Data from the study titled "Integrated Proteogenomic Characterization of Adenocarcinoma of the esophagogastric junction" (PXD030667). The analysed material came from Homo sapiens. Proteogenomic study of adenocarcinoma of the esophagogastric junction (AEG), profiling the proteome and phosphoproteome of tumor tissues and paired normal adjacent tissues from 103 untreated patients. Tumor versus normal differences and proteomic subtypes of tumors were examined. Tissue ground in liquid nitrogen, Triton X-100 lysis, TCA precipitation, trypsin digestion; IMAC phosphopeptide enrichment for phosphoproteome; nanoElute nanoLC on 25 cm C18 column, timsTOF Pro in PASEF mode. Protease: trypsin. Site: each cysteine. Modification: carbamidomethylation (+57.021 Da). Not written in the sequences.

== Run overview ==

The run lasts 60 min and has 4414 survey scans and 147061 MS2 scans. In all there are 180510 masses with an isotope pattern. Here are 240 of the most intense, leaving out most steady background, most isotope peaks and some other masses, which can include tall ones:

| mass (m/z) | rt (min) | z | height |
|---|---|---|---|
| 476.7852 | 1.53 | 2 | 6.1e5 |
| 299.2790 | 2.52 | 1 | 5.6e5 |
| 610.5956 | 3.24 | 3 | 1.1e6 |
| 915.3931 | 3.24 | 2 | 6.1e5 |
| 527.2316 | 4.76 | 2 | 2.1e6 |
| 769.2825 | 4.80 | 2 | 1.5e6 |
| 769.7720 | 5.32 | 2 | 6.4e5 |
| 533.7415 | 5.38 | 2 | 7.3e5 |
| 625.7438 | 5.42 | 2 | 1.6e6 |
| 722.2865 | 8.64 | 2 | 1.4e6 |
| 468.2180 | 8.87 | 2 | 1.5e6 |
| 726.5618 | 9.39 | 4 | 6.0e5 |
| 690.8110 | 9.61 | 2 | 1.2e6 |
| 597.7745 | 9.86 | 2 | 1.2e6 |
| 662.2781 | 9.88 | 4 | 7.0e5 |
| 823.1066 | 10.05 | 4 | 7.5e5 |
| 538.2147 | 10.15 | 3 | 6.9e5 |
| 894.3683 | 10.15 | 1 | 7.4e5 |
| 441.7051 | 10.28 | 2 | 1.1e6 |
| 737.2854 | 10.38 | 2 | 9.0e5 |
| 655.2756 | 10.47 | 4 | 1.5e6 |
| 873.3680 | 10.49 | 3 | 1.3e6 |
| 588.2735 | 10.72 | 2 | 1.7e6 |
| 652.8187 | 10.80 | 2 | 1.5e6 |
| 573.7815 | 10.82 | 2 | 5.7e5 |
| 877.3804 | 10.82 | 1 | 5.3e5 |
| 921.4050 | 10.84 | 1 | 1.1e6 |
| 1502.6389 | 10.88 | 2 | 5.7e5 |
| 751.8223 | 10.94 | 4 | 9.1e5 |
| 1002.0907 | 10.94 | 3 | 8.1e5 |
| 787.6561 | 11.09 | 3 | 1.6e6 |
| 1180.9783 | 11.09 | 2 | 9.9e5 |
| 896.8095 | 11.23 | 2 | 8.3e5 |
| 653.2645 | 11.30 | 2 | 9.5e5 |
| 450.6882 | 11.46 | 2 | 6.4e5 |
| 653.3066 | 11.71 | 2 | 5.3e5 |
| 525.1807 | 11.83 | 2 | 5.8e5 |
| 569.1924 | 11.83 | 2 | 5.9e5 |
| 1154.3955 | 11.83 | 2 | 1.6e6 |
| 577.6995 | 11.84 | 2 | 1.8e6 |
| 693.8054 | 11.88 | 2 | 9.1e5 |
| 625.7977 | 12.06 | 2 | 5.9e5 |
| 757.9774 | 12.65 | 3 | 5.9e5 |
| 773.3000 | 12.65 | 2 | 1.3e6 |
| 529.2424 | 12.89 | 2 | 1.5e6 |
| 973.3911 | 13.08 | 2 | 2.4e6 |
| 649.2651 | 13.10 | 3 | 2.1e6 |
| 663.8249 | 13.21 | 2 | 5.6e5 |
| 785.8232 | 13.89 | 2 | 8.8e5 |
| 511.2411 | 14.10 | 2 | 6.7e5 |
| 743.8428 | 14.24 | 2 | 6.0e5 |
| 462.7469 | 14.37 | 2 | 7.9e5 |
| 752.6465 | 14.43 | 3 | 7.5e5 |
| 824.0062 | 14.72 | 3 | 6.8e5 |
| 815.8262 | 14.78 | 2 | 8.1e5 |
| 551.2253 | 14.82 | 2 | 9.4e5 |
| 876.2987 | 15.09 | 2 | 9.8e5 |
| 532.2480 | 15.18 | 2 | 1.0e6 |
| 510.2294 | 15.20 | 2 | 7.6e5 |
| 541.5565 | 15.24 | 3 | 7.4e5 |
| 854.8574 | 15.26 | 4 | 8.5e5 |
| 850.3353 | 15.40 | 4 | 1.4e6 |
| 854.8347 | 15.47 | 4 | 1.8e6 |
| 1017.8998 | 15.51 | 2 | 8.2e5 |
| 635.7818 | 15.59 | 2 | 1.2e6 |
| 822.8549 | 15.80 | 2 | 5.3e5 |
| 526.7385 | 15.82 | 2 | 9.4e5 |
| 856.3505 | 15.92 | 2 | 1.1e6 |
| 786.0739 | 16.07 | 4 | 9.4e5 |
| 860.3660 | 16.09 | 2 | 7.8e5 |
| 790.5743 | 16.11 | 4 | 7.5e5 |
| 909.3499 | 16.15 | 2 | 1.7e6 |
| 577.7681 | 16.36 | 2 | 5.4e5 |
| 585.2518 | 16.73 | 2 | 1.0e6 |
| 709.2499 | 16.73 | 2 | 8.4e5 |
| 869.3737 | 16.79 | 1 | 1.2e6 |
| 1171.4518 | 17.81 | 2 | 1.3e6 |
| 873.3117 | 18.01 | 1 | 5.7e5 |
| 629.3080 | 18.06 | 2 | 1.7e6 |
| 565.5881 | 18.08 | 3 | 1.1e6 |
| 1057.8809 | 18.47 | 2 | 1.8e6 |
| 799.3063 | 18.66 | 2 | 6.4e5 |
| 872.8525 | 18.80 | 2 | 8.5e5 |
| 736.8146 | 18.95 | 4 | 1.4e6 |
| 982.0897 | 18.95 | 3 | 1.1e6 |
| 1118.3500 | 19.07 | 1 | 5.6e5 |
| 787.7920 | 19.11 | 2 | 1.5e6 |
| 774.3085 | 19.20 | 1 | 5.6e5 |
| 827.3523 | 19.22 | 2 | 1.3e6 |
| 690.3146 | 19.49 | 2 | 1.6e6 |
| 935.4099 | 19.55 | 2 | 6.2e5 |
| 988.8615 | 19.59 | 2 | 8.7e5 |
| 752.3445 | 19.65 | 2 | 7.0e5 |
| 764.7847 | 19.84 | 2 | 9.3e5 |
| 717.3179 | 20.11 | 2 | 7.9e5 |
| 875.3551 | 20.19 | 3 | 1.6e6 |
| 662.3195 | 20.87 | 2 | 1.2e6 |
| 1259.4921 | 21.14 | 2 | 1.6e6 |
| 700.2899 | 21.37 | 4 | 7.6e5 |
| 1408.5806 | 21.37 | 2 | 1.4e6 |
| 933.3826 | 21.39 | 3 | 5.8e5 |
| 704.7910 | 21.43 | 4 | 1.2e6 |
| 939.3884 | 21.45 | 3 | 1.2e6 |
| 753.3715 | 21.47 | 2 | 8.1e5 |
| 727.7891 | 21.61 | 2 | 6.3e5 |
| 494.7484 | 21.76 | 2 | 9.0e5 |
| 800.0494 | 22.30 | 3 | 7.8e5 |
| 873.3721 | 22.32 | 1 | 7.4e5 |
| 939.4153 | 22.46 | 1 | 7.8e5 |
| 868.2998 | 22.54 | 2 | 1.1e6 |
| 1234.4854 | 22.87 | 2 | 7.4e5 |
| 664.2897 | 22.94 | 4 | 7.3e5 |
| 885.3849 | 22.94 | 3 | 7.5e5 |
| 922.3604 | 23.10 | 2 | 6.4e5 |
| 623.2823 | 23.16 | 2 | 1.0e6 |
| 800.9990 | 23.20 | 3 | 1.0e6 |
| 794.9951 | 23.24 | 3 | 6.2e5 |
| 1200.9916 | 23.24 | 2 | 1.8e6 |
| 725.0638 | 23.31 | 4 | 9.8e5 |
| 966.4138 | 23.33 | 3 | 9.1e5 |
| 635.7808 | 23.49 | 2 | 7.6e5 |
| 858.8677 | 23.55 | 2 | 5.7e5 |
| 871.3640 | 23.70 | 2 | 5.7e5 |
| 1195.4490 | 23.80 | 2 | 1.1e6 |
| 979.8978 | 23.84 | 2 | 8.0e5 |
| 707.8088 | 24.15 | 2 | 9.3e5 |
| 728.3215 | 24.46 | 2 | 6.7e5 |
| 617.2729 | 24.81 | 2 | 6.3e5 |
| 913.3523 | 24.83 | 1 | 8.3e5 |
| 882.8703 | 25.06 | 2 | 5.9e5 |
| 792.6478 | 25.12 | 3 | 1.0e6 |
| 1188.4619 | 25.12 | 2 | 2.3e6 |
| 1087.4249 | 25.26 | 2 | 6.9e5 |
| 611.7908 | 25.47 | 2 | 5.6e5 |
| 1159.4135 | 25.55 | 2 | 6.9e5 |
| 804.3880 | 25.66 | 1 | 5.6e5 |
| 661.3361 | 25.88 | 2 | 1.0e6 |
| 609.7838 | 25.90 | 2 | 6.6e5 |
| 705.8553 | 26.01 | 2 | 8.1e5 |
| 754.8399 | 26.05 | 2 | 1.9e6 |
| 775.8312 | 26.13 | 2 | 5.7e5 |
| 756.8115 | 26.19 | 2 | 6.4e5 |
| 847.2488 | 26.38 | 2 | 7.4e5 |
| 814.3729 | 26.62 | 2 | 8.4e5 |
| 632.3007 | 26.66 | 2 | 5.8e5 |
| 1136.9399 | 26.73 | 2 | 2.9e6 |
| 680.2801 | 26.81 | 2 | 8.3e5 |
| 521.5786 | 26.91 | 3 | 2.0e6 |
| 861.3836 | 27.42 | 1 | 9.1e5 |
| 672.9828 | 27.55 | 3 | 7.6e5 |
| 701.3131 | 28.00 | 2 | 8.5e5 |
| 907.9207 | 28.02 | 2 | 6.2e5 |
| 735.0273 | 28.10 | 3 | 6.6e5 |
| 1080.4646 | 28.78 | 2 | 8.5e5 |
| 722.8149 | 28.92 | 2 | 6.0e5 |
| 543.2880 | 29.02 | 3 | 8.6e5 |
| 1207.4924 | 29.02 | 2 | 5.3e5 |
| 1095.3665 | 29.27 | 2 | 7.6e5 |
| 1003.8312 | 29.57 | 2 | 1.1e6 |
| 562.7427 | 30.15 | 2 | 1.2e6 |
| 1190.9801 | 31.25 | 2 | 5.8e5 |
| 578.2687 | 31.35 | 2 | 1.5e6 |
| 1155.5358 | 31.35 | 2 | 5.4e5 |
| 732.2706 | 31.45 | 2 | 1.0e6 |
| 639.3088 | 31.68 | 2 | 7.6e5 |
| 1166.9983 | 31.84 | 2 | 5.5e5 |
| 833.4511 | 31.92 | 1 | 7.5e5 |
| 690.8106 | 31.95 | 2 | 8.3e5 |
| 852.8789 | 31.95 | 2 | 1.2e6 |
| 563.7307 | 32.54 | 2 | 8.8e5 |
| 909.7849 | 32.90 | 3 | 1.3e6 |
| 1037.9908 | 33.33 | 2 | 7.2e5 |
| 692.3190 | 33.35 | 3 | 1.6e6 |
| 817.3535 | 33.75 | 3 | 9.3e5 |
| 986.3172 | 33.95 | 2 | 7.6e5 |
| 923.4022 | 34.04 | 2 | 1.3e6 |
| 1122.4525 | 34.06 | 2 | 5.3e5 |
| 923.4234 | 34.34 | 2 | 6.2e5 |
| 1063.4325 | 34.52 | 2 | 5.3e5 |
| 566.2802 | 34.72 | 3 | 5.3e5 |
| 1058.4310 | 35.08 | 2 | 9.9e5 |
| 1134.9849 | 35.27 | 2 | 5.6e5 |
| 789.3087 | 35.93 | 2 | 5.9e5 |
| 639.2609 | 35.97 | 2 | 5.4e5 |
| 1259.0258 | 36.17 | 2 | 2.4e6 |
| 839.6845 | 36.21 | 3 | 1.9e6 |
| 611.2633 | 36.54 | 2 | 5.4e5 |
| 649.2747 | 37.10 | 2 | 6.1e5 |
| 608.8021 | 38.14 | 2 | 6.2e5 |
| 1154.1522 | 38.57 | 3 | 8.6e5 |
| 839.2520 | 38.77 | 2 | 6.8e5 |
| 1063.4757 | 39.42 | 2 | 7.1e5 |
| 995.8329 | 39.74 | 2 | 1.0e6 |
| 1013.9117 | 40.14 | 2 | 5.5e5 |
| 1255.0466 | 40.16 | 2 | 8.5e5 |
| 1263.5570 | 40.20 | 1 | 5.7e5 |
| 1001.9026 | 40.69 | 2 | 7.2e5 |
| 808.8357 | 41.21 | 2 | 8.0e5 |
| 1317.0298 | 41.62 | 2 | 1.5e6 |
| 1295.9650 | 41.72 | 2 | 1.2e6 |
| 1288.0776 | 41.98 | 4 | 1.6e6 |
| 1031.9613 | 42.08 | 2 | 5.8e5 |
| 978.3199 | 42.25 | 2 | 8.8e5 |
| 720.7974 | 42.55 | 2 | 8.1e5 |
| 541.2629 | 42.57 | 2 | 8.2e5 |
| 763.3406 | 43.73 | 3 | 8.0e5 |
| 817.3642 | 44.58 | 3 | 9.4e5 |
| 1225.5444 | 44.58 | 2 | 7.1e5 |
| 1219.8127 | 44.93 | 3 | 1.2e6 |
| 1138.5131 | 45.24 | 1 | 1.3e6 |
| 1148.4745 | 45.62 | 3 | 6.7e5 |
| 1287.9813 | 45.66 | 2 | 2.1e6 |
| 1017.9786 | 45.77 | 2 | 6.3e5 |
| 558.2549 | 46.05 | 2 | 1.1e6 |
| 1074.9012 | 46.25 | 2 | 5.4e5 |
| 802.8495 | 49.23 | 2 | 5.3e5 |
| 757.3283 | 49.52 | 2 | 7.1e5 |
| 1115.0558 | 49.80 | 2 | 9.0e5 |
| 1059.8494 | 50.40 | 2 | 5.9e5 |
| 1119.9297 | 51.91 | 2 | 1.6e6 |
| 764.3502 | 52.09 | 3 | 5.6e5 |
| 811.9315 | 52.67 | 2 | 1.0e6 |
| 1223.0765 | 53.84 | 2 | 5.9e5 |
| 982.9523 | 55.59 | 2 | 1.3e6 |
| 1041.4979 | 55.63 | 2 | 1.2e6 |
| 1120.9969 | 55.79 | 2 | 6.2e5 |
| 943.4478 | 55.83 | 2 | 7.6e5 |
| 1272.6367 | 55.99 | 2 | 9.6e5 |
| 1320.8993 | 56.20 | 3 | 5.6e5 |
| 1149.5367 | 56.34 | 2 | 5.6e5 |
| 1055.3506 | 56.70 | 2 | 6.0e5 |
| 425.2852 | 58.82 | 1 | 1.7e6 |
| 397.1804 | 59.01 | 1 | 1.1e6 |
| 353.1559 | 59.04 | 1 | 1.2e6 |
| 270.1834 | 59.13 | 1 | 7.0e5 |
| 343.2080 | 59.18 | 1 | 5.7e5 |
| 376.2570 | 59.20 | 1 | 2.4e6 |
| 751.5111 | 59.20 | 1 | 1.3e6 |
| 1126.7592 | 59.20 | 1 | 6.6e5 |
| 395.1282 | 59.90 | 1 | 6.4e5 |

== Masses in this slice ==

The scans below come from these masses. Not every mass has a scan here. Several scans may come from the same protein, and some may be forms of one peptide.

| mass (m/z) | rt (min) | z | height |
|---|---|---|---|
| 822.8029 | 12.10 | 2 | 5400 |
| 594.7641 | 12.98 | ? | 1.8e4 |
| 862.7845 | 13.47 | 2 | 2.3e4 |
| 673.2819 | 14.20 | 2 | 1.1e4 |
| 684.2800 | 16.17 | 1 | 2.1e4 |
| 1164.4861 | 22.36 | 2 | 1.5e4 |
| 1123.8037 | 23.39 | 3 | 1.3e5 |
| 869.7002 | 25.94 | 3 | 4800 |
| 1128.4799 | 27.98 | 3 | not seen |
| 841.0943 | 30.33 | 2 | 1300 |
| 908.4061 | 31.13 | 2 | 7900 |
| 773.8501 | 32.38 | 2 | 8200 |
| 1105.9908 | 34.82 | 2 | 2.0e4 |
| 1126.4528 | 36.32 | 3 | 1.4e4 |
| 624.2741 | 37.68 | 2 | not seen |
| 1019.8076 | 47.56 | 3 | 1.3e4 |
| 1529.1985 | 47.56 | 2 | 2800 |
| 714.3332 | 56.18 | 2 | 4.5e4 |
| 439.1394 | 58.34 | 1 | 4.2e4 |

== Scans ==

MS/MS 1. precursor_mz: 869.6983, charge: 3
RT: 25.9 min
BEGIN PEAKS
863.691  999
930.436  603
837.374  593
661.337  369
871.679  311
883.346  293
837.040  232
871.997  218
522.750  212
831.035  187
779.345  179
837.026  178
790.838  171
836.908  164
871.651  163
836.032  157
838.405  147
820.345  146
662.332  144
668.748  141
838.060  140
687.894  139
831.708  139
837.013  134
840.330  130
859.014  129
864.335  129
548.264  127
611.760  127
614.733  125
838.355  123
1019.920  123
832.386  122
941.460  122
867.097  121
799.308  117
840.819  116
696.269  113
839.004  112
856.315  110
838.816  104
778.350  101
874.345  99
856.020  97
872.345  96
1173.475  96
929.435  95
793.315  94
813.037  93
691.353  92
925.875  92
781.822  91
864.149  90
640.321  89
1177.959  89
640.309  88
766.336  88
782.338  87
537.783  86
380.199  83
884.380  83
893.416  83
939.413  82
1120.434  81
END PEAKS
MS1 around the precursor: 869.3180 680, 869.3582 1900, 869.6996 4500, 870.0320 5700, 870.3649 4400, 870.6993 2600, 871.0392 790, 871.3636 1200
Peak labels: 640.309 is y6+; 929.435 is y9+ +STT; 668.748 is b11++; 883.346 is b15++; 1173.475 is b21++; 790.838 is b14-H3PO4++; 874.345 is b15-H2O++; 837.040 is prec-H3PO4+++; 863.691 is prec-H2O+++; 837.374 is prec-H3PO4+++ iso1
Leading candidate: EIKDS[Phospho]TSQHDDDNISTTSGFSSR [0.30]; alternatively EIKDSTS[Phospho]QHDDDNISTTSGFSSR [0.20]; alternatively EIKDST[Phospho]SQHDDDNISTTSGFSSR [0.10]; alternatively other [0.40]
Protein: Nuclear pore complex protein Nup153 (NUP153, P49790), if the peptide is right

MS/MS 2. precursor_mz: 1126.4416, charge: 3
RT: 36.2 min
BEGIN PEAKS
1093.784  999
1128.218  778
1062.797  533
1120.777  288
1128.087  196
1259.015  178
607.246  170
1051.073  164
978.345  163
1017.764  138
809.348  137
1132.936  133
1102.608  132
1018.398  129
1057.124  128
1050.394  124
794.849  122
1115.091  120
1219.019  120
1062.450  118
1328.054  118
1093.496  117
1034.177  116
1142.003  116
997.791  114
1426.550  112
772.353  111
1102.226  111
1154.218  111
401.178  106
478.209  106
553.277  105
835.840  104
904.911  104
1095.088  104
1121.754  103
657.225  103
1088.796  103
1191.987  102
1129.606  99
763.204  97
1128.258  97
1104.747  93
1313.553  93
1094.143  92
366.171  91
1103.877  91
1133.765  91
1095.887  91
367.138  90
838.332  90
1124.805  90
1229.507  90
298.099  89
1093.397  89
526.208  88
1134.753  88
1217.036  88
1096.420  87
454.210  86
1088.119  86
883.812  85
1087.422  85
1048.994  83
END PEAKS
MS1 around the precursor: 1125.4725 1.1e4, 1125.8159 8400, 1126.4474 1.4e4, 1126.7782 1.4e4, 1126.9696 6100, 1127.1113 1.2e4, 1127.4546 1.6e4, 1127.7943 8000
Peak labels: 478.209 is y4+; 607.246 is y5+ +E; 978.345 is y8+ +GS[Phospho]F; 1426.550 is y26++; 1050.394 is y28+++ +HC; 366.171 is b3+ +DLH; 526.208 is b4+ +C; 1087.422 is y20-NH3++; 1219.019 is y23-H3PO4++; 1259.015 is y23-H2O++; 1191.987 is b22-NH3++; 1093.784 is prec-H3PO4+++; 1120.777 is prec-NH3+++
Leading candidate: DLHCTESQSEASTEEGHDSLSVGS[Phospho]FEEDSK [0.25]; alternatively DLHCTESQSEASTEEGHDSLS[Phospho]VGSFEEDSK [0.10]; alternatively DLHCTESQSEASTEEGHDS[Phospho]LSVGSFEEDSK [0.05]; alternatively other [0.60]
Protein: E3 ubiquitin-protein ligase HECTD1 (HECTD1, Q9ULT8), if the peptide is right

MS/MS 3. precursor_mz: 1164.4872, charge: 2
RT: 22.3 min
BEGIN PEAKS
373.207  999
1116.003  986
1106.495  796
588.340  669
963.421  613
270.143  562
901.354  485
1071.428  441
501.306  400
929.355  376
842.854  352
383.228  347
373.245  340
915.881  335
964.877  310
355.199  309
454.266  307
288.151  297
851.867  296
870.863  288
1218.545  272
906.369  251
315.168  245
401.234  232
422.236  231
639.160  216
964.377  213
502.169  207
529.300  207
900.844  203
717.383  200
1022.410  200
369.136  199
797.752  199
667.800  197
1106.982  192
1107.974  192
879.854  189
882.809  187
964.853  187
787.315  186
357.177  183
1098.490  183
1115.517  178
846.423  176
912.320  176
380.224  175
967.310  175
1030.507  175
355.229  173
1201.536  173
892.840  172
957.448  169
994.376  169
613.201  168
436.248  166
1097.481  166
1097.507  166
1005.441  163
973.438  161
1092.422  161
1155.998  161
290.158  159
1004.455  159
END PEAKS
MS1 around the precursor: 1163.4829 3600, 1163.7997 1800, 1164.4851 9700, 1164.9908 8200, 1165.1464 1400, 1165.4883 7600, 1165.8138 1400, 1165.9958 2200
Peak labels: 373.207 is y3+ +PEK; 501.306 is y4+ +K; 588.340 is y5+ +S; 717.383 is y6+ +E; 846.423 is y7+ +E; 1218.545 is y10+ +ENE; 964.377 is y17++; 1071.428 is y19++ +TL; 288.151 is b3+ +VST; 401.234 is b4+ +L; 529.300 is b6+ +AG; 355.199 is y3-H2O+; 957.448 is y8-H2O+; 1201.536 is y10-NH3+; 879.854 is y16-H3PO4++; 270.143 is b3-H2O+; 383.228 is b4-H2O+; 454.266 is b5-H2O+; 1092.422 is b11-H2O+; 373.245 is a4+; 1115.517 is prec-H3PO4++; 1155.998 is prec-NH3++; 964.877 is y17++ iso1
Leading candidate: VSTLAGPSS[Phospho]DDENEEESKPEK [0.55]; alternatively VSTLAGPS[Phospho]SDDENEEESKPEK [0.40]
Protein: E3 ubiquitin-protein ligase HECTD1 (HECTD1, Q9ULT8)

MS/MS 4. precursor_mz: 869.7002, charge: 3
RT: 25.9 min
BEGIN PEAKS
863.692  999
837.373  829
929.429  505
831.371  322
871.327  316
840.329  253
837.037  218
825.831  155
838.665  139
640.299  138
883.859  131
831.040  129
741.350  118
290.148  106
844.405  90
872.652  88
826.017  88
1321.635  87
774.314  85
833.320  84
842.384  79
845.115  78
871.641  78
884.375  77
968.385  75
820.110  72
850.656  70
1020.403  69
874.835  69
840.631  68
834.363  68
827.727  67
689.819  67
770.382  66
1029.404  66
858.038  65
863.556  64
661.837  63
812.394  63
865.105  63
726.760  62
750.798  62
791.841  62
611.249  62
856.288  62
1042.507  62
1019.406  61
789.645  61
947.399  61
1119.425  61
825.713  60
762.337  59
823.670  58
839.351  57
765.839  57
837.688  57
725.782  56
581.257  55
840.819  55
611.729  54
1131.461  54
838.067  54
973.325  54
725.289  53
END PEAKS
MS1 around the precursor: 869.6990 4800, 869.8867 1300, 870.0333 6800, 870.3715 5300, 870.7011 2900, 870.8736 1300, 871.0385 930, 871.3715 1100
Peak labels: 640.299 is y6+; 741.350 is y7+ +T; 842.384 is y8+ +T; 929.429 is y9+ +S; 1042.507 is y10+ +I; 883.859 is y16++; 611.249 is b10++; 834.363 is b15-H3PO4++; 874.835 is b15-NH3++; 1019.406 is b18-NH3++; 837.037 is prec-H3PO4+++; 863.692 is prec-H2O+++
Leading candidate: EIKDS[Phospho]TSQHDDDNISTTSGFSSR [0.45]; alternatively EIKDSTS[Phospho]QHDDDNISTTSGFSSR [0.30]; alternatively EIKDST[Phospho]SQHDDDNISTTSGFSSR [0.15]
Protein: Nuclear pore complex protein Nup153 (NUP153, P49790)

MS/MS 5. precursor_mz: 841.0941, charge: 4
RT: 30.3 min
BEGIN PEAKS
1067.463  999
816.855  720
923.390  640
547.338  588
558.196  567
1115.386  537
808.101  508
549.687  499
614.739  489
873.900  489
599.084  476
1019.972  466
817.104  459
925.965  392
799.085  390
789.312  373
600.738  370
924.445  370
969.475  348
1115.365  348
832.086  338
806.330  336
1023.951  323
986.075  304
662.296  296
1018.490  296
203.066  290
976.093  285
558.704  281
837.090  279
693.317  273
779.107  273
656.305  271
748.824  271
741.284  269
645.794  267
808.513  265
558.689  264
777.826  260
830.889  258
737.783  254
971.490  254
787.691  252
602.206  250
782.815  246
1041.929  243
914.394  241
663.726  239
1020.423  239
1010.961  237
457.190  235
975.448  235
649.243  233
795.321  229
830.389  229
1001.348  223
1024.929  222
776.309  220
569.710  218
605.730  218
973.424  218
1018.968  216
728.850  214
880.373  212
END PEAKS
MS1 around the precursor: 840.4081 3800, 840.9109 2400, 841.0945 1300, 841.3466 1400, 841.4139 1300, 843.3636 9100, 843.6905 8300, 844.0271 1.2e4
Peak labels: 547.338 is y5+; 973.424 is y17++; 1023.951 is y18++ +T; 1067.463 is y19++ +S; 787.691 is y21+++ +NI; 203.066 is b2+ +DS; 1001.348 is b9+; 1115.386 is b10+ +N; 558.196 is b10++; 614.739 is b11++ +I; 830.389 is y15-H3PO4++; 873.900 is y16-H3PO4++; 914.394 is y16-NH3++; 924.445 is y17-H3PO4++; 1018.490 is y19-H3PO4++; 549.687 is b10-NH3++; 605.730 is b11-H2O++; 649.243 is b12-H2O++; 830.889 is y15-H3PO4++ iso1
Leading candidate: DSTSQHDDDNISTTSGFS[Phospho]S[Phospho]RASDKDITVSK [0.15]; alternatively DSTSQHDDDNISTTSGFS[Phospho]SRASDKDITVS[Phospho]K [0.10]; alternatively DSTSQHDDDNISTTSGFS[Phospho]SRAS[Phospho]DKDITVSK [0.10]; alternatively DSTSQHDDDNISTTSGFSSRASDKDIT[Phospho]VS[Phospho]K [0.10]; alternatively other [0.55]
Protein: Nuclear pore complex protein Nup153 (NUP153, P49790), if the peptide is right

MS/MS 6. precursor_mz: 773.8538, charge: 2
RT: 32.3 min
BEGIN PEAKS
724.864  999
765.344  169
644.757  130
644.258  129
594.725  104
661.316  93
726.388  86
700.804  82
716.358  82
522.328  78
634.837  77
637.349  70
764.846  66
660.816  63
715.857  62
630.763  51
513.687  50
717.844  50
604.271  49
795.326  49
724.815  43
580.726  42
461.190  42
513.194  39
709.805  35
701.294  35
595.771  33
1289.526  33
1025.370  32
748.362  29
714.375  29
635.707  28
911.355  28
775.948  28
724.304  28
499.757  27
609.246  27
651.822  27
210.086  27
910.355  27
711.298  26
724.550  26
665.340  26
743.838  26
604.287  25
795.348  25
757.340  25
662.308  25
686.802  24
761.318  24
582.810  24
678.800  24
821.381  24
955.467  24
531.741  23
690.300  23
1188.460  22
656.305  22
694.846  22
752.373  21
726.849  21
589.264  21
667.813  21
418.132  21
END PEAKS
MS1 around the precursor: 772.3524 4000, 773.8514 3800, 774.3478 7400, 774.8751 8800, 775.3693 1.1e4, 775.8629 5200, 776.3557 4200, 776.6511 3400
Peak labels: 522.328 is y4+; 637.349 is y5+ +D; 752.373 is y6+ +D; 795.326 is b5+; 910.355 is b6+ +D; 1025.370 is b7+ +D; 513.194 is b7++; 1188.460 is b8+ +Y; 594.725 is b8++; 644.258 is b9++ +V; 700.804 is b10++ +L; 609.246 is y9-NH3++; 686.802 is y10-H2O++; 651.822 is b10-H3PO4++; 724.864 is prec-H3PO4++; 764.846 is prec-H2O++; 765.344 is prec-NH3++; 644.757 is b9++ iso1; 911.355 is b6+ iso1
Leading candidate: RRT[Phospho]WDDDYVLK [0.99]
Protein: E3 ubiquitin-protein ligase HECTD1 (HECTD1, Q9ULT8)

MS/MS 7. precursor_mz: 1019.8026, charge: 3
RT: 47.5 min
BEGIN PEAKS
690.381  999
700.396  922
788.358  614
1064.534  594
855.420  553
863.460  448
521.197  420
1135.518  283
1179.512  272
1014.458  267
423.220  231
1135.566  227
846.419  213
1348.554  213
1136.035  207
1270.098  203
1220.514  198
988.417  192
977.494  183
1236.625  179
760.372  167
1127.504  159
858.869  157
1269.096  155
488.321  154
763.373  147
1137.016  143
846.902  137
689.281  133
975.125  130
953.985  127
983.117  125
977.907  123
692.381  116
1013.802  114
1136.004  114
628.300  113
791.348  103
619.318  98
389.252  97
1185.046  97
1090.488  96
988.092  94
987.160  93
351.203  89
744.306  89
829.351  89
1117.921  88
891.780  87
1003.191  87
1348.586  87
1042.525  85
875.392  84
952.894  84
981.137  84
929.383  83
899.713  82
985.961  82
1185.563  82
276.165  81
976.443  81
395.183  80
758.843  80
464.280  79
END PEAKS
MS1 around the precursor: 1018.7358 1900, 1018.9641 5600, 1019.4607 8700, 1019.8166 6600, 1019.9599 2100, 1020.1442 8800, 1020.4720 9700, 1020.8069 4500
Peak labels: 276.165 is y2+ +TR; 389.252 is y3+ +L; 488.321 is y4+ +V; 700.396 is y6+ +PD; 863.460 is y7+ +Y; 977.494 is y8+ +N; 1064.534 is y9+ +S; 1135.566 is y10+ +A; 1236.625 is y11+ +T; 763.373 is y14++ +TTS; 855.420 is y16++ +PS; 1135.518 is y21++; 1185.046 is y22++ +V; 1269.096 is y24++ +PA; 521.197 is b4+; 689.281 is b6+ +PA; 788.358 is b7+ +V; 875.392 is b8+ +S; 1090.488 is b10+ +NT; 1348.554 is b12+ +EE; 846.419 is y7-NH3+; 846.902 is y16-NH3++; 423.220 is b4-H3PO4+; 690.381 is b7-H3PO4+; 987.160 is prec-H3PO4+++; 1013.802 is prec-H2O+++
Leading candidate: IT[Phospho]PEPAVSNTEEPSTTSTASNYPDVLTR [0.99]
Protein: Nuclear pore complex protein Nup153 (NUP153, P49790)

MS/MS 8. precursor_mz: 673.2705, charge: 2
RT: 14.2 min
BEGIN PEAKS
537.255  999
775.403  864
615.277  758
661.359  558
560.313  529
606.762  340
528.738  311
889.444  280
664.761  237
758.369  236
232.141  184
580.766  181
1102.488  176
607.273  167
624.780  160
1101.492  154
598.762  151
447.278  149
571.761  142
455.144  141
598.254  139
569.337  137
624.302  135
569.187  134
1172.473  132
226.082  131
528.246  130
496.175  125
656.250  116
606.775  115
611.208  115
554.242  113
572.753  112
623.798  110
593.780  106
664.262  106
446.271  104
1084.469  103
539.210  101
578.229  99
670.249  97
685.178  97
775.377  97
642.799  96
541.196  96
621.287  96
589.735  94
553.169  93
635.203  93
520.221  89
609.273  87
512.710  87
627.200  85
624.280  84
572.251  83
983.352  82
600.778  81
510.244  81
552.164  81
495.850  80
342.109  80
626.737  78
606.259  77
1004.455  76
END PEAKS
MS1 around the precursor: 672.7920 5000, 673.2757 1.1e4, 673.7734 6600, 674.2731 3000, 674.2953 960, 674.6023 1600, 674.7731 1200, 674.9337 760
Peak labels: 232.141 is y2+ +GR; 446.271 is y4+ +TL; 560.313 is y5+ +N; 661.359 is y6+ +T; 775.403 is y7+ +N; 889.444 is y8+ +N; 685.178 is b6+; 758.369 is y7-NH3+; 537.255 is y10-H3PO4++; 580.766 is y11-H3PO4++; 624.280 is prec-H3PO4++; 664.262 is prec-H2O++; 664.761 is prec-NH3++
Leading candidate: SSS[Phospho]DNNTNTLGR [0.70]; alternatively SS[Phospho]SDNNTNTLGR [0.20]
Protein: E3 ubiquitin-protein ligase HECTD1 (HECTD1, Q9ULT8)

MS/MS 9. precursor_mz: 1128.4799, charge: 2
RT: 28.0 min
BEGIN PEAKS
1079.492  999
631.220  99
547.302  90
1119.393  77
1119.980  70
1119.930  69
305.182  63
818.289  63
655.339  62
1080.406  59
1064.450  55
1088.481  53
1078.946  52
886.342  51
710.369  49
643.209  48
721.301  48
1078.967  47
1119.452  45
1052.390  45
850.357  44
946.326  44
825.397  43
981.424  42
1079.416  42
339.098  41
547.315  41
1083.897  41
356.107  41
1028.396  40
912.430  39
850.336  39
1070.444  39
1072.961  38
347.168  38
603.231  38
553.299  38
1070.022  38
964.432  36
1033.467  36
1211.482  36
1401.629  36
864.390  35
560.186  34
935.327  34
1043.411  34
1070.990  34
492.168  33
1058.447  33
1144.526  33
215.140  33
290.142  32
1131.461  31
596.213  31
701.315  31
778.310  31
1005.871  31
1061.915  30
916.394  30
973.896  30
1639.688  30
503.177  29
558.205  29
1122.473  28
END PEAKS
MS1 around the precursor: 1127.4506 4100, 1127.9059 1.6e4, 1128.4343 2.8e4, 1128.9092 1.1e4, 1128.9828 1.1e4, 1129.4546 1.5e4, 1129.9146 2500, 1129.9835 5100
Peak labels: 290.142 is y2+ +DR; 347.168 is y3+ +G; 721.301 is y6+ +VCD; 850.336 is y7+ +E; 1052.390 is y9+ +SD; 1043.411 is y18++; 553.299 is b5+; 916.394 is y17-H3PO4++; 1079.492 is prec-H3PO4++; 1119.980 is prec-NH3++
Leading candidate: AVRPEVNTVAS[Phospho]SDEVCDGDR [0.65]; alternatively AVRPEVNT[Phospho]VASSDEVCDGDR [0.20]; alternatively other [0.15]
Protein: Lysine-specific demethylase PHF2 (PHF2, O75151)

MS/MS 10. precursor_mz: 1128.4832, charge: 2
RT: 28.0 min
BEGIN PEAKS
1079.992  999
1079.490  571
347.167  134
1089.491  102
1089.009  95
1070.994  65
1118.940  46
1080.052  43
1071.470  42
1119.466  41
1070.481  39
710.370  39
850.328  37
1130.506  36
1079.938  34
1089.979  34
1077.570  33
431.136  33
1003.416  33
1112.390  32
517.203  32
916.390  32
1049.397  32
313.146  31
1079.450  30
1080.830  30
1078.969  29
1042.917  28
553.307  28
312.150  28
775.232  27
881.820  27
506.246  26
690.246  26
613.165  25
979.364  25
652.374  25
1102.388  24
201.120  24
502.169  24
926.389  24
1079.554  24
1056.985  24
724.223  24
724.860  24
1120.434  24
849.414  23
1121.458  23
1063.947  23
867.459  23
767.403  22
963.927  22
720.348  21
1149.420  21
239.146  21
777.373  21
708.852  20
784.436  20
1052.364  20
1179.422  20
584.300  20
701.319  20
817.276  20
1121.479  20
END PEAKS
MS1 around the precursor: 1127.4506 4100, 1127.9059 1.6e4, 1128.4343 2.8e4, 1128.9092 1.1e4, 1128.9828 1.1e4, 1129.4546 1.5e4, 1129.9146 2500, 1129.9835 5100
Peak labels: 347.167 is y3+ +GDR; 850.328 is y7+; 553.307 is b5+; 652.374 is b6+ +V; 867.459 is b8+ +NT; 916.390 is y17-H3PO4++; 1079.490 is prec-H3PO4++; 1119.466 is prec-H2O++; 1079.992 is prec-H3PO4++ iso1
Leading candidate: AVRPEVNTVAS[Phospho]SDEVCDGDR [0.45]; alternatively AVRPEVNTVASS[Phospho]DEVCDGDR [0.40]; alternatively other [0.15]
Protein: Lysine-specific demethylase PHF2 (PHF2, O75151)

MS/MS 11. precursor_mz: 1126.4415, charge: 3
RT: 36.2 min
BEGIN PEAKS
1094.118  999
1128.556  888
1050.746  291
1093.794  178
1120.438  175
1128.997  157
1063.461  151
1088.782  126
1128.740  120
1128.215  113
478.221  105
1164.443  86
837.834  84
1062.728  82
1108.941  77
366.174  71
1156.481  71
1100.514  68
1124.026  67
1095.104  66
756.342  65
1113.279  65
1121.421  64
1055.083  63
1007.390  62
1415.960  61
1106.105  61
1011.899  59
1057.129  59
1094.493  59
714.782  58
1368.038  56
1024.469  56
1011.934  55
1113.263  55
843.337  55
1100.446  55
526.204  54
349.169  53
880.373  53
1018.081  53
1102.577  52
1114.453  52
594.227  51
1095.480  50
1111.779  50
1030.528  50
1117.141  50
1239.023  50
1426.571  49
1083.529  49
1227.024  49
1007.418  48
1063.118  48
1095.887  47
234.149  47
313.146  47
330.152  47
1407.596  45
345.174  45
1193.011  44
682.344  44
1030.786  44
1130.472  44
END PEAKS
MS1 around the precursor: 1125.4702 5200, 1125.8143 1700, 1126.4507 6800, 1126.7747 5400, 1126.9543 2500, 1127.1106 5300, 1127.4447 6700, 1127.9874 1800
Peak labels: 234.149 is y2+ +SK; 349.169 is y3+ +D; 478.221 is y4+ +E; 1164.443 is y10+; 1426.571 is y26++; 366.174 is b3+ +DLH; 526.204 is b4+ +C; 843.337 is b7+ +TES; 594.227 is b10++ +QSE; 1007.390 is b18++; 880.373 is y8-H3PO4+; 714.782 is b13-H2O++; 1093.794 is prec-H3PO4+++; 1120.438 is prec-H2O+++
Leading candidate: DLHCTESQSEASTEEGHDSLSVGS[Phospho]FEEDSK [0.70]; alternatively DLHCTESQSEASTEEGHDSLS[Phospho]VGSFEEDSK [0.20]; alternatively other [0.10]
Protein: E3 ubiquitin-protein ligase HECTD1 (HECTD1, Q9ULT8)

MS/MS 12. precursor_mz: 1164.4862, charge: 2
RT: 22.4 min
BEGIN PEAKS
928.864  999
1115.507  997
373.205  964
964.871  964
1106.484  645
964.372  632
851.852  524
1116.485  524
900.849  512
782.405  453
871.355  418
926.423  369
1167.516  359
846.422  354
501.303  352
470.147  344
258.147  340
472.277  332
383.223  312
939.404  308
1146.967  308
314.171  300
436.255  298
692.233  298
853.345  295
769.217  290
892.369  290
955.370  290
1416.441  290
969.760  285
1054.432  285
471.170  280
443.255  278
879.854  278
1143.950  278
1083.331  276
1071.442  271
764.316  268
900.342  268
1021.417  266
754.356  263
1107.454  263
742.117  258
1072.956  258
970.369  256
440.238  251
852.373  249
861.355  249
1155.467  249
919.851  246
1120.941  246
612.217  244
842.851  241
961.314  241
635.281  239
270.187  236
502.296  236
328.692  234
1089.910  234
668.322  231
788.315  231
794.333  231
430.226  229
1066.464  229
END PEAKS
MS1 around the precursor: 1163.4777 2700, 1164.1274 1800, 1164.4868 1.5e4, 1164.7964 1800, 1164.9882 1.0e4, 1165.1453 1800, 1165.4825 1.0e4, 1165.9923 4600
Peak labels: 373.205 is y3+ +PEK; 501.303 is y4+ +K; 846.422 is y7+ +EES; 900.342 is y15++; 928.864 is y16++ +G; 964.372 is y17++ +A; 1071.442 is y19++ +TL; 472.277 is b5+; 258.147 is y2-H2O+; 879.854 is y16-H3PO4++; 919.851 is y16-H2O++; 955.370 is y17-H2O++; 383.223 is b4-H2O+; 782.405 is b9-H3PO4+; 1115.507 is prec-H3PO4++; 1155.467 is prec-H2O++; 900.849 is y15++ iso1; 964.871 is y17++ iso1
Leading candidate: VSTLAGPSS[Phospho]DDENEEESKPEK [0.50]; alternatively VSTLAGPSSDDENEEES[Phospho]KPEK [0.20]; alternatively VSTLAGPS[Phospho]SDDENEEESKPEK [0.15]
Protein: E3 ubiquitin-protein ligase HECTD1 (HECTD1, Q9ULT8)

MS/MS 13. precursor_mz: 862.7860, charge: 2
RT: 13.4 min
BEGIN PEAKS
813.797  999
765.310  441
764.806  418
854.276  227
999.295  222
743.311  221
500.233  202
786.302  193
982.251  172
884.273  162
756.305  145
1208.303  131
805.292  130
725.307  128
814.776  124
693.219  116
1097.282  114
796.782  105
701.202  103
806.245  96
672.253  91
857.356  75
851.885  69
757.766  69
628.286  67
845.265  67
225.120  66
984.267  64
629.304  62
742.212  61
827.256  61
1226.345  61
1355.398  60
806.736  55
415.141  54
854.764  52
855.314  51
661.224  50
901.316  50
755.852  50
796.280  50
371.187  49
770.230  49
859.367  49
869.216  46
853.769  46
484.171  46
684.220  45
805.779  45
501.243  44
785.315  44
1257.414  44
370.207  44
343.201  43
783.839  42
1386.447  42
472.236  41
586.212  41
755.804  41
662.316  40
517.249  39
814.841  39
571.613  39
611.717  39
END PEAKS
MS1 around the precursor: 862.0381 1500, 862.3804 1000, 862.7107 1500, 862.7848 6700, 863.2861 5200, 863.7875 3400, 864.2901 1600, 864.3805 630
Peak labels: 701.202 is y5+; 982.251 is y8+ +GGS[Phospho]; 1097.282 is y9+ +D; 742.212 is y12++ +EEQ; 806.245 is y13++ +Q; 371.187 is b3+ +LQE; 500.233 is b4+ +E; 628.286 is b5+ +Q; 743.311 is b6+ +D; 857.356 is b8+ +GG; 770.230 is y6-H3PO4+; 827.256 is y7-H3PO4+; 884.273 is y8-H3PO4+; 999.295 is y9-H3PO4+; 1208.303 is y10-NH3+; 693.219 is y12-H3PO4++; 225.120 is b2-NH3+; 725.307 is b6-H2O+; 343.201 is a3+; 472.236 is a4+; 813.797 is prec-H3PO4++; 853.769 is prec-H2O++; 854.276 is prec-NH3++
Leading candidate: LQEEQDGGS[Phospho]S[Phospho]DEDR [0.99]
Protein: Probable ATP-dependent RNA helicase DHX34 (DHX34, Q14147)

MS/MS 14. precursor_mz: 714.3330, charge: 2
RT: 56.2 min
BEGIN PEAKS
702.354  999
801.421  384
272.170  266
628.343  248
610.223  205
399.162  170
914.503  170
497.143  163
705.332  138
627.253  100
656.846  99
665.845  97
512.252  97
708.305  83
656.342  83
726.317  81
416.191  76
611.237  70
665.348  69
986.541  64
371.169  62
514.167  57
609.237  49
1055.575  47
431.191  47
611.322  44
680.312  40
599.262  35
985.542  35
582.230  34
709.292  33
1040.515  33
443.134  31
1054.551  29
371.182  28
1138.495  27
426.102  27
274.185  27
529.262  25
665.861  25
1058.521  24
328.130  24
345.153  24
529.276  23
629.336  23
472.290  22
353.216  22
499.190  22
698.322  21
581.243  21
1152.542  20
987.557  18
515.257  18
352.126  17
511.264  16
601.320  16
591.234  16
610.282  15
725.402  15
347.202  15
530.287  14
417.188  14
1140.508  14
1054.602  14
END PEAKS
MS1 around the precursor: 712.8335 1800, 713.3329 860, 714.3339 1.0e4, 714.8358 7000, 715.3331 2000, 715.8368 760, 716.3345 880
Peak labels: 272.170 is y2+ +PR; 702.354 is y6+; 801.421 is y7+ +V; 914.503 is y8+ +L; 985.542 is y9+ +A; 1152.542 is y10+ +S[Phospho]; 443.134 is b3+ +QFS[Phospho]; 514.167 is b4+ +A; 627.253 is b5+ +L; 726.317 is b6+ +V; 1054.551 is y10-H3PO4+; 601.320 is y11-H3PO4++; 345.153 is b3-H3PO4+; 426.102 is b3-NH3+; 416.191 is b4-H3PO4+; 497.143 is b4-NH3+; 529.276 is b5-H3PO4+; 609.237 is b5-H2O+; 610.223 is b5-NH3+; 628.343 is b6-H3PO4+; 708.305 is b6-H2O+; 709.292 is b6-NH3+; 725.402 is b7-H3PO4+; 1058.521 is b10-H3PO4+; 1138.495 is b10-H2O+; 698.322 is a6+; 665.348 is prec-H3PO4++; 705.332 is prec-H2O++; 352.126 is internal S[Phospho]AL; 431.191 is internal PAFD; 499.190 is internal FS[Phospho]AL; 665.845 is prec-H3PO4++ iso1
Leading candidate: QFS[Phospho]ALVPAFDPR [0.99]
Protein: E3 ubiquitin-protein ligase HECTD1 (HECTD1, Q9ULT8)

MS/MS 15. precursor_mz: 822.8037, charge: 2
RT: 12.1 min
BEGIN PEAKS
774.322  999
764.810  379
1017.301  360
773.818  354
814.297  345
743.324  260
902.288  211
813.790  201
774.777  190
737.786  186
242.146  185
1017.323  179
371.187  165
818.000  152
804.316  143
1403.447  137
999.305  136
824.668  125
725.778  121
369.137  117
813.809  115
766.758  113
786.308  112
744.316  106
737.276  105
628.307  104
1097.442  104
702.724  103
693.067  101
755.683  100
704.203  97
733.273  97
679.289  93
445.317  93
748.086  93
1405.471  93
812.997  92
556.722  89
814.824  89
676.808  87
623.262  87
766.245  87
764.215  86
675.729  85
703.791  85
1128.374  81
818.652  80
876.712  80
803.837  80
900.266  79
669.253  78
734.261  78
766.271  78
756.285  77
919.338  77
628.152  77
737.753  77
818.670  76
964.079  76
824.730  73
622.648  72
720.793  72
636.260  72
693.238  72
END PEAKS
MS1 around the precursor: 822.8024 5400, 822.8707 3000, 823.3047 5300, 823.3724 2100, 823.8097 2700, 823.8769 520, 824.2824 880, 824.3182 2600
Against scan 13, the neutral mass is about 79.96 Da lighter. Recurring here: scan 13's b3+ and b6+. Moved by the same mass, divided by the ion's charge: that scan's y8+ to 902.288, y9+ to 1017.323, y13++ to 766.271.
Peak labels: 902.288 is y8+; 1017.323 is y9+ +D; 1403.447 is y12+ +EEQ; 766.271 is y13++ +Q; 242.146 is b2+ +LQ; 371.187 is b3+ +E; 743.324 is b6+ +EQD; 804.316 is y8-H3PO4+; 919.338 is y9-H3PO4+; 999.305 is y9-H2O+; 693.238 is y12-H2O++; 773.818 is prec-H3PO4++; 813.790 is prec-H2O++; 814.297 is prec-NH3++
Leading candidate: LQEEQDGGSS[Phospho]DEDR [0.55]; alternatively LQEEQDGGS[Phospho]SDEDR [0.35]
Protein: Probable ATP-dependent RNA helicase DHX34 (DHX34, Q14147)

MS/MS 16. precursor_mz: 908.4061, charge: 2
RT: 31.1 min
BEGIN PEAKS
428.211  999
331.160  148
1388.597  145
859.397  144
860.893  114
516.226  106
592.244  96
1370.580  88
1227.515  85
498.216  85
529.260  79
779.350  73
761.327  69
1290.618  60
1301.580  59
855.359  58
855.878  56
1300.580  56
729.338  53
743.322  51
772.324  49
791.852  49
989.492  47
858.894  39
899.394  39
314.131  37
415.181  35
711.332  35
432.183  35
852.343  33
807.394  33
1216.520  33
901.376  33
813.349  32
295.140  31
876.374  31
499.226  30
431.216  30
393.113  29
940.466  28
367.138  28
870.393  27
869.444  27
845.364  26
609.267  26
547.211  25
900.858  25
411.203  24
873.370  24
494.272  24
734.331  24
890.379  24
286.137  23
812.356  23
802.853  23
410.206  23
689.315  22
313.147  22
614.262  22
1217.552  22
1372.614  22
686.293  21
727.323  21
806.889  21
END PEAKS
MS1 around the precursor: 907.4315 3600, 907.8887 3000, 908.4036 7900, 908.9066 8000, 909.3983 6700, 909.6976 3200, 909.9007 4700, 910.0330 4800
Peak labels: 331.160 is y3+ +PQS; 428.211 is y4+ +P; 529.260 is y5+ +T; 729.338 is y7+ +EA; 1300.580 is y12+; 516.226 is b4+; 1216.520 is b10+; 1388.597 is b12+ +AT; 743.322 is b13++ +P; 791.852 is b14++ +P; 855.878 is b15++ +Q; 313.147 is y3-H2O+; 314.131 is y3-NH3+; 410.206 is y4-H2O+; 711.332 is y7-H2O+; 498.216 is b4-H2O+; 779.350 is b7-H3PO4+; 989.492 is b9-H3PO4+; 1290.618 is b12-H3PO4+; 1370.580 is b12-H2O+; 686.293 is b12-NH3++; 734.331 is b13-H2O++; 806.889 is b15-H3PO4++; 899.394 is prec-H2O++; 807.394 is b15-H3PO4++ iso1; 1301.580 is y12+ iso1
Leading candidate: EKEEPPS[Phospho]PIEATPPQS [0.99]
Protein: Lysine-specific demethylase PHF2 (PHF2, O75151)

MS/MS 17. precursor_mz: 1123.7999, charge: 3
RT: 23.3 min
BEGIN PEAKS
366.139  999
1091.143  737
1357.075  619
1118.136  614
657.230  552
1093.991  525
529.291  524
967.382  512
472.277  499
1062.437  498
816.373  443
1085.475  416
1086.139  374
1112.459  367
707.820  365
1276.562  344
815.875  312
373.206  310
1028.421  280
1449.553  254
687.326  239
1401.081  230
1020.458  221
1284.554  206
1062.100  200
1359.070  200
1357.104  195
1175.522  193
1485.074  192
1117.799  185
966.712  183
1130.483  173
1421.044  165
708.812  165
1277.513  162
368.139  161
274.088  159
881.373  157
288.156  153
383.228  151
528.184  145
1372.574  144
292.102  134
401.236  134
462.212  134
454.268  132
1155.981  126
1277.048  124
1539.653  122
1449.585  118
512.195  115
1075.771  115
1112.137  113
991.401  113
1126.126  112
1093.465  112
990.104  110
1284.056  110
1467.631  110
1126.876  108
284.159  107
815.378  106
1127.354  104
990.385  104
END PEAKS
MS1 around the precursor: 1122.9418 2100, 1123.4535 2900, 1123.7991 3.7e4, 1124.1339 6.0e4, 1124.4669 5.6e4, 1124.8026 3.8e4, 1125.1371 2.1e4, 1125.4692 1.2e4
Peak labels: 462.212 is y4+; 687.326 is y6+ +PQ; 816.373 is y7+ +E; 707.820 is y12++; 815.378 is y14++ +SK; 1130.483 is y19++; 1421.044 is y24++; 1449.585 is y25++ +G; 1485.074 is y26++ +A; 288.156 is b3+ +VST; 401.236 is b4+ +L; 472.277 is b5+ +A; 529.291 is b6+ +G; 1277.513 is b23++; 383.228 is b4-H2O+; 454.268 is b5-H2O+; 1091.143 is prec-H3PO4+++; 1117.799 is prec-H2O+++; 1118.136 is prec-NH3+++; 373.206 is internal STLA
Leading candidate: VSTLAGPSS[Phospho]DDENEEESKPEKEDEPQEDAK [0.50]; alternatively VSTLAGPS[Phospho]SDDENEEESKPEKEDEPQEDAK [0.35]; alternatively other [0.15]
Protein: E3 ubiquitin-protein ligase HECTD1 (HECTD1, Q9ULT8)

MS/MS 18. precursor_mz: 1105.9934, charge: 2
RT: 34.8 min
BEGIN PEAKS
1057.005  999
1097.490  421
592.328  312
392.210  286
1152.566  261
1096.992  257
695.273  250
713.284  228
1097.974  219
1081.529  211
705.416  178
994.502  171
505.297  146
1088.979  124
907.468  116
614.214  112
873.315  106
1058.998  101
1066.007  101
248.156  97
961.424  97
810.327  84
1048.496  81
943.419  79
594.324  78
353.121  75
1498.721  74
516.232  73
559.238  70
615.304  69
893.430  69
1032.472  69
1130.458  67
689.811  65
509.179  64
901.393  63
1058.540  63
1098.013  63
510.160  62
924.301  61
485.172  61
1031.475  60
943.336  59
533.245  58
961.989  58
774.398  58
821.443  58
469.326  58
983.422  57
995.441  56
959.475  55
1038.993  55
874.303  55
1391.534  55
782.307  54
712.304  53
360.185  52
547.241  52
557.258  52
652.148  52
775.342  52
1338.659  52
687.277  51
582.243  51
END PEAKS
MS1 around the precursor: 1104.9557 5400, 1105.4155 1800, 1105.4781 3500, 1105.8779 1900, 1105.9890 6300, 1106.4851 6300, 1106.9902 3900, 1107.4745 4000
Peak labels: 248.156 is y2+ +TK; 392.210 is y4+ +GS; 505.297 is y5+ +L; 592.328 is y6+ +S; 705.416 is y7+ +I; 907.468 is y9+ +SD; 994.502 is y10+ +S; 1081.529 is y11+ +S; 1152.566 is y12+ +A; 1338.659 is y14+ +SV; 1498.721 is y15+ +C; 360.185 is b4+; 614.214 is b6+ +S[Phospho]S; 713.284 is b7+ +V; 873.315 is b8+ +C; 1130.458 is b11+ +SVA; 1391.534 is b14+ +SSS; 810.327 is b16++ +DI; 509.179 is b5-H2O+; 510.160 is b5-NH3+; 516.232 is b6-H3PO4+; 615.304 is b7-H3PO4+; 695.273 is b7-H2O+; 775.342 is b8-H3PO4+; 943.336 is b9-NH3+; 961.424 is b10-H3PO4+; 1032.472 is b11-H3PO4+; 687.277 is b14-H2O++; 901.393 is b18-H2O++; 1057.005 is prec-H3PO4++; 1096.992 is prec-H2O++; 1097.490 is prec-NH3++
Leading candidate: KGSSS[Phospho]SVCSVASSSDISLGSTK [0.45]; alternatively KGS[Phospho]SSSVCSVASSSDISLGSTK [0.35]; alternatively KGSS[Phospho]SSVCSVASSSDISLGSTK [0.10]; alternatively KGSSSS[Phospho]VCSVASSSDISLGSTK [0.05]
Protein: E3 ubiquitin-protein ligase HECTD1 (HECTD1, Q9ULT8)

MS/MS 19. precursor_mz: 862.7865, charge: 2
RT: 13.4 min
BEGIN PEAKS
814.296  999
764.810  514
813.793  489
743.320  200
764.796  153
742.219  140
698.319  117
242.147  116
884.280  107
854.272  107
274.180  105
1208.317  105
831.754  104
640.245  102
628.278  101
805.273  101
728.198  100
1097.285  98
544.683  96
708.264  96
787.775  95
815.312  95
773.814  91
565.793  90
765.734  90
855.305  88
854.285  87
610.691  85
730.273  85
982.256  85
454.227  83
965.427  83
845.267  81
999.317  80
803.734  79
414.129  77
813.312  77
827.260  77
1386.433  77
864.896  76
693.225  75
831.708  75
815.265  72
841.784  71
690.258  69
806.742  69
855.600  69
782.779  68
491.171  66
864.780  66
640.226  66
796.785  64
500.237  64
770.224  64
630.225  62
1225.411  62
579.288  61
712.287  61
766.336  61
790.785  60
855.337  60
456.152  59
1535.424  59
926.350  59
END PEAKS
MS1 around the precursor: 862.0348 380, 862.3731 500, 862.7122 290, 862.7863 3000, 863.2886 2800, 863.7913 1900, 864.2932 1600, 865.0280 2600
Same precursor as scan 13 and at about the same time. Shared peaks include scan 13's b4+, b6+, y8+, y9+ and y12++.
Peak labels: 982.256 is y8+; 1097.285 is y9+ +D; 742.219 is y12++ +EEQ; 242.147 is b2+ +LQ; 500.237 is b4+ +EE; 743.320 is b6+ +QD; 827.260 is y7-H3PO4+; 414.129 is y7-H3PO4++; 884.280 is y8-H3PO4+; 999.317 is y9-H3PO4+; 1208.317 is y10-NH3+; 693.225 is y12-H3PO4++; 813.793 is prec-H3PO4++; 854.272 is prec-NH3++
Leading candidate: LQEEQDGGS[Phospho]S[Phospho]DEDR [0.90]
Protein: Probable ATP-dependent RNA helicase DHX34 (DHX34, Q14147)

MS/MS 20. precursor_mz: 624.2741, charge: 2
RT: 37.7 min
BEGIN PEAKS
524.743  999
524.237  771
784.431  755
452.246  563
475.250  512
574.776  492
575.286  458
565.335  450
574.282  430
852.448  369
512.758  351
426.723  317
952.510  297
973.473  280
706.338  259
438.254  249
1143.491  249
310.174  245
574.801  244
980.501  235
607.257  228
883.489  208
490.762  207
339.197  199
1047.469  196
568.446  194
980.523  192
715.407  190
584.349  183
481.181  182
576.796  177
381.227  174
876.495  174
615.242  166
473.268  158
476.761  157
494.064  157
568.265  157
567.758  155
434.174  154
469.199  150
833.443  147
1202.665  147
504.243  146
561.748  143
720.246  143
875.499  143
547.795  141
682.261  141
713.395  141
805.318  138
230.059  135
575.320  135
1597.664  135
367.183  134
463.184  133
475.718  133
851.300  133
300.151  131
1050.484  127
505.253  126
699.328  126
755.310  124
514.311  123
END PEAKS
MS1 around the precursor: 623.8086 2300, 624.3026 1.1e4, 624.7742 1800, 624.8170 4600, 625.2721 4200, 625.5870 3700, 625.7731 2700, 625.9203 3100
Peak labels: 310.174 is y2+ +YK; 452.246 is y4+ +AA; 565.335 is y5+ +I; 973.473 is y8+ +S[Phospho]QL; 875.499 is y8-H3PO4+; 438.254 is y8-H3PO4++; 575.286 is prec-H3PO4++
Leading candidate: NCS[Phospho]QLIAAYK [0.90]
Protein: E3 ubiquitin-protein ligase HECTD1 (HECTD1, Q9ULT8)

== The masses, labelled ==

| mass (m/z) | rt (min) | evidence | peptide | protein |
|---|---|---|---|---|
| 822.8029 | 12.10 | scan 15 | LQEEQDGGSS[Phospho]DEDR (site uncertain) | DHX34 |
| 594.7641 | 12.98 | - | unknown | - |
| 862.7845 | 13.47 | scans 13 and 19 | LQEEQDGGS[Phospho]S[Phospho]DEDR | DHX34 |
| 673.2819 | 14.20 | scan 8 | SSS[Phospho]DNNTNTLGR (site uncertain) | HECTD1 |
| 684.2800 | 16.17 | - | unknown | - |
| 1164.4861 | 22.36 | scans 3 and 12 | VSTLAGPSS[Phospho]DDENEEESKPEK (site uncertain) | HECTD1 |
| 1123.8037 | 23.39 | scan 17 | VSTLAGPSS[Phospho]DDENEEESKPEKEDEPQEDAK (site uncertain) | HECTD1 |
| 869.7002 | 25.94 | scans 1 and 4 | EIKDS[Phospho]TSQHDDDNISTTSGFSSR (site uncertain) | NUP153 |
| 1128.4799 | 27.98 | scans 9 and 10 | AVRPEVNTVAS[Phospho]SDEVCDGDR (site uncertain) | PHF2 |
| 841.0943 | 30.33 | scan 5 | DSTSQHDDDNISTTSGFS[Phospho]S[Phospho]RASDKDITVSK (only a guess) | NUP153, if the peptide is right |
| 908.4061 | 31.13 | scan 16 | EKEEPPS[Phospho]PIEATPPQS | PHF2 |
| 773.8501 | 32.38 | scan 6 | RRT[Phospho]WDDDYVLK | HECTD1 |
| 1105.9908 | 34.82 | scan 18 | KGSSS[Phospho]SVCSVASSSDISLGSTK (site uncertain) | HECTD1 |
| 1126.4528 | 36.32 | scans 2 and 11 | DLHCTESQSEASTEEGHDSLSVGS[Phospho]FEEDSK (site uncertain) | HECTD1 |
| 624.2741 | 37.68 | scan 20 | NCS[Phospho]QLIAAYK | HECTD1 |
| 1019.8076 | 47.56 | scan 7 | IT[Phospho]PEPAVSNTEEPSTTSTASNYPDVLTR | NUP153 |
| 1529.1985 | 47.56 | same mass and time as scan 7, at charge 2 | IT[Phospho]PEPAVSNTEEPSTTSTASNYPDVLTR | NUP153 |
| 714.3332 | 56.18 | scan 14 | QFS[Phospho]ALVPAFDPR | HECTD1 |
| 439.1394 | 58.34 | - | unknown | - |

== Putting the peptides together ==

- Scans 3, 6, 8, 11, 12, 14, 17, 18 and 20: 8 peptides of E3 ubiquitin-protein ligase HECTD1 (HECTD1, Q9ULT8). These scans cover residues 624-653, 1382-1403, 1569-1580, 1758-1768, 1770-1781, 1943-1952 and 2295-2324 of its 2610 residues. Scan 2 may belong here too.
- Scans 4 and 7: 2 peptides of Nuclear pore complex protein Nup153 (NUP153, P49790). These scans cover residues 101-128 and 168-190 of its 1475 residues. Scans 1 and 5 may belong here too.
- Scans 9, 10 and 16: 2 peptides of Lysine-specific demethylase PHF2 (PHF2, O75151). These scans cover residues 448-483 of its 1096 residues.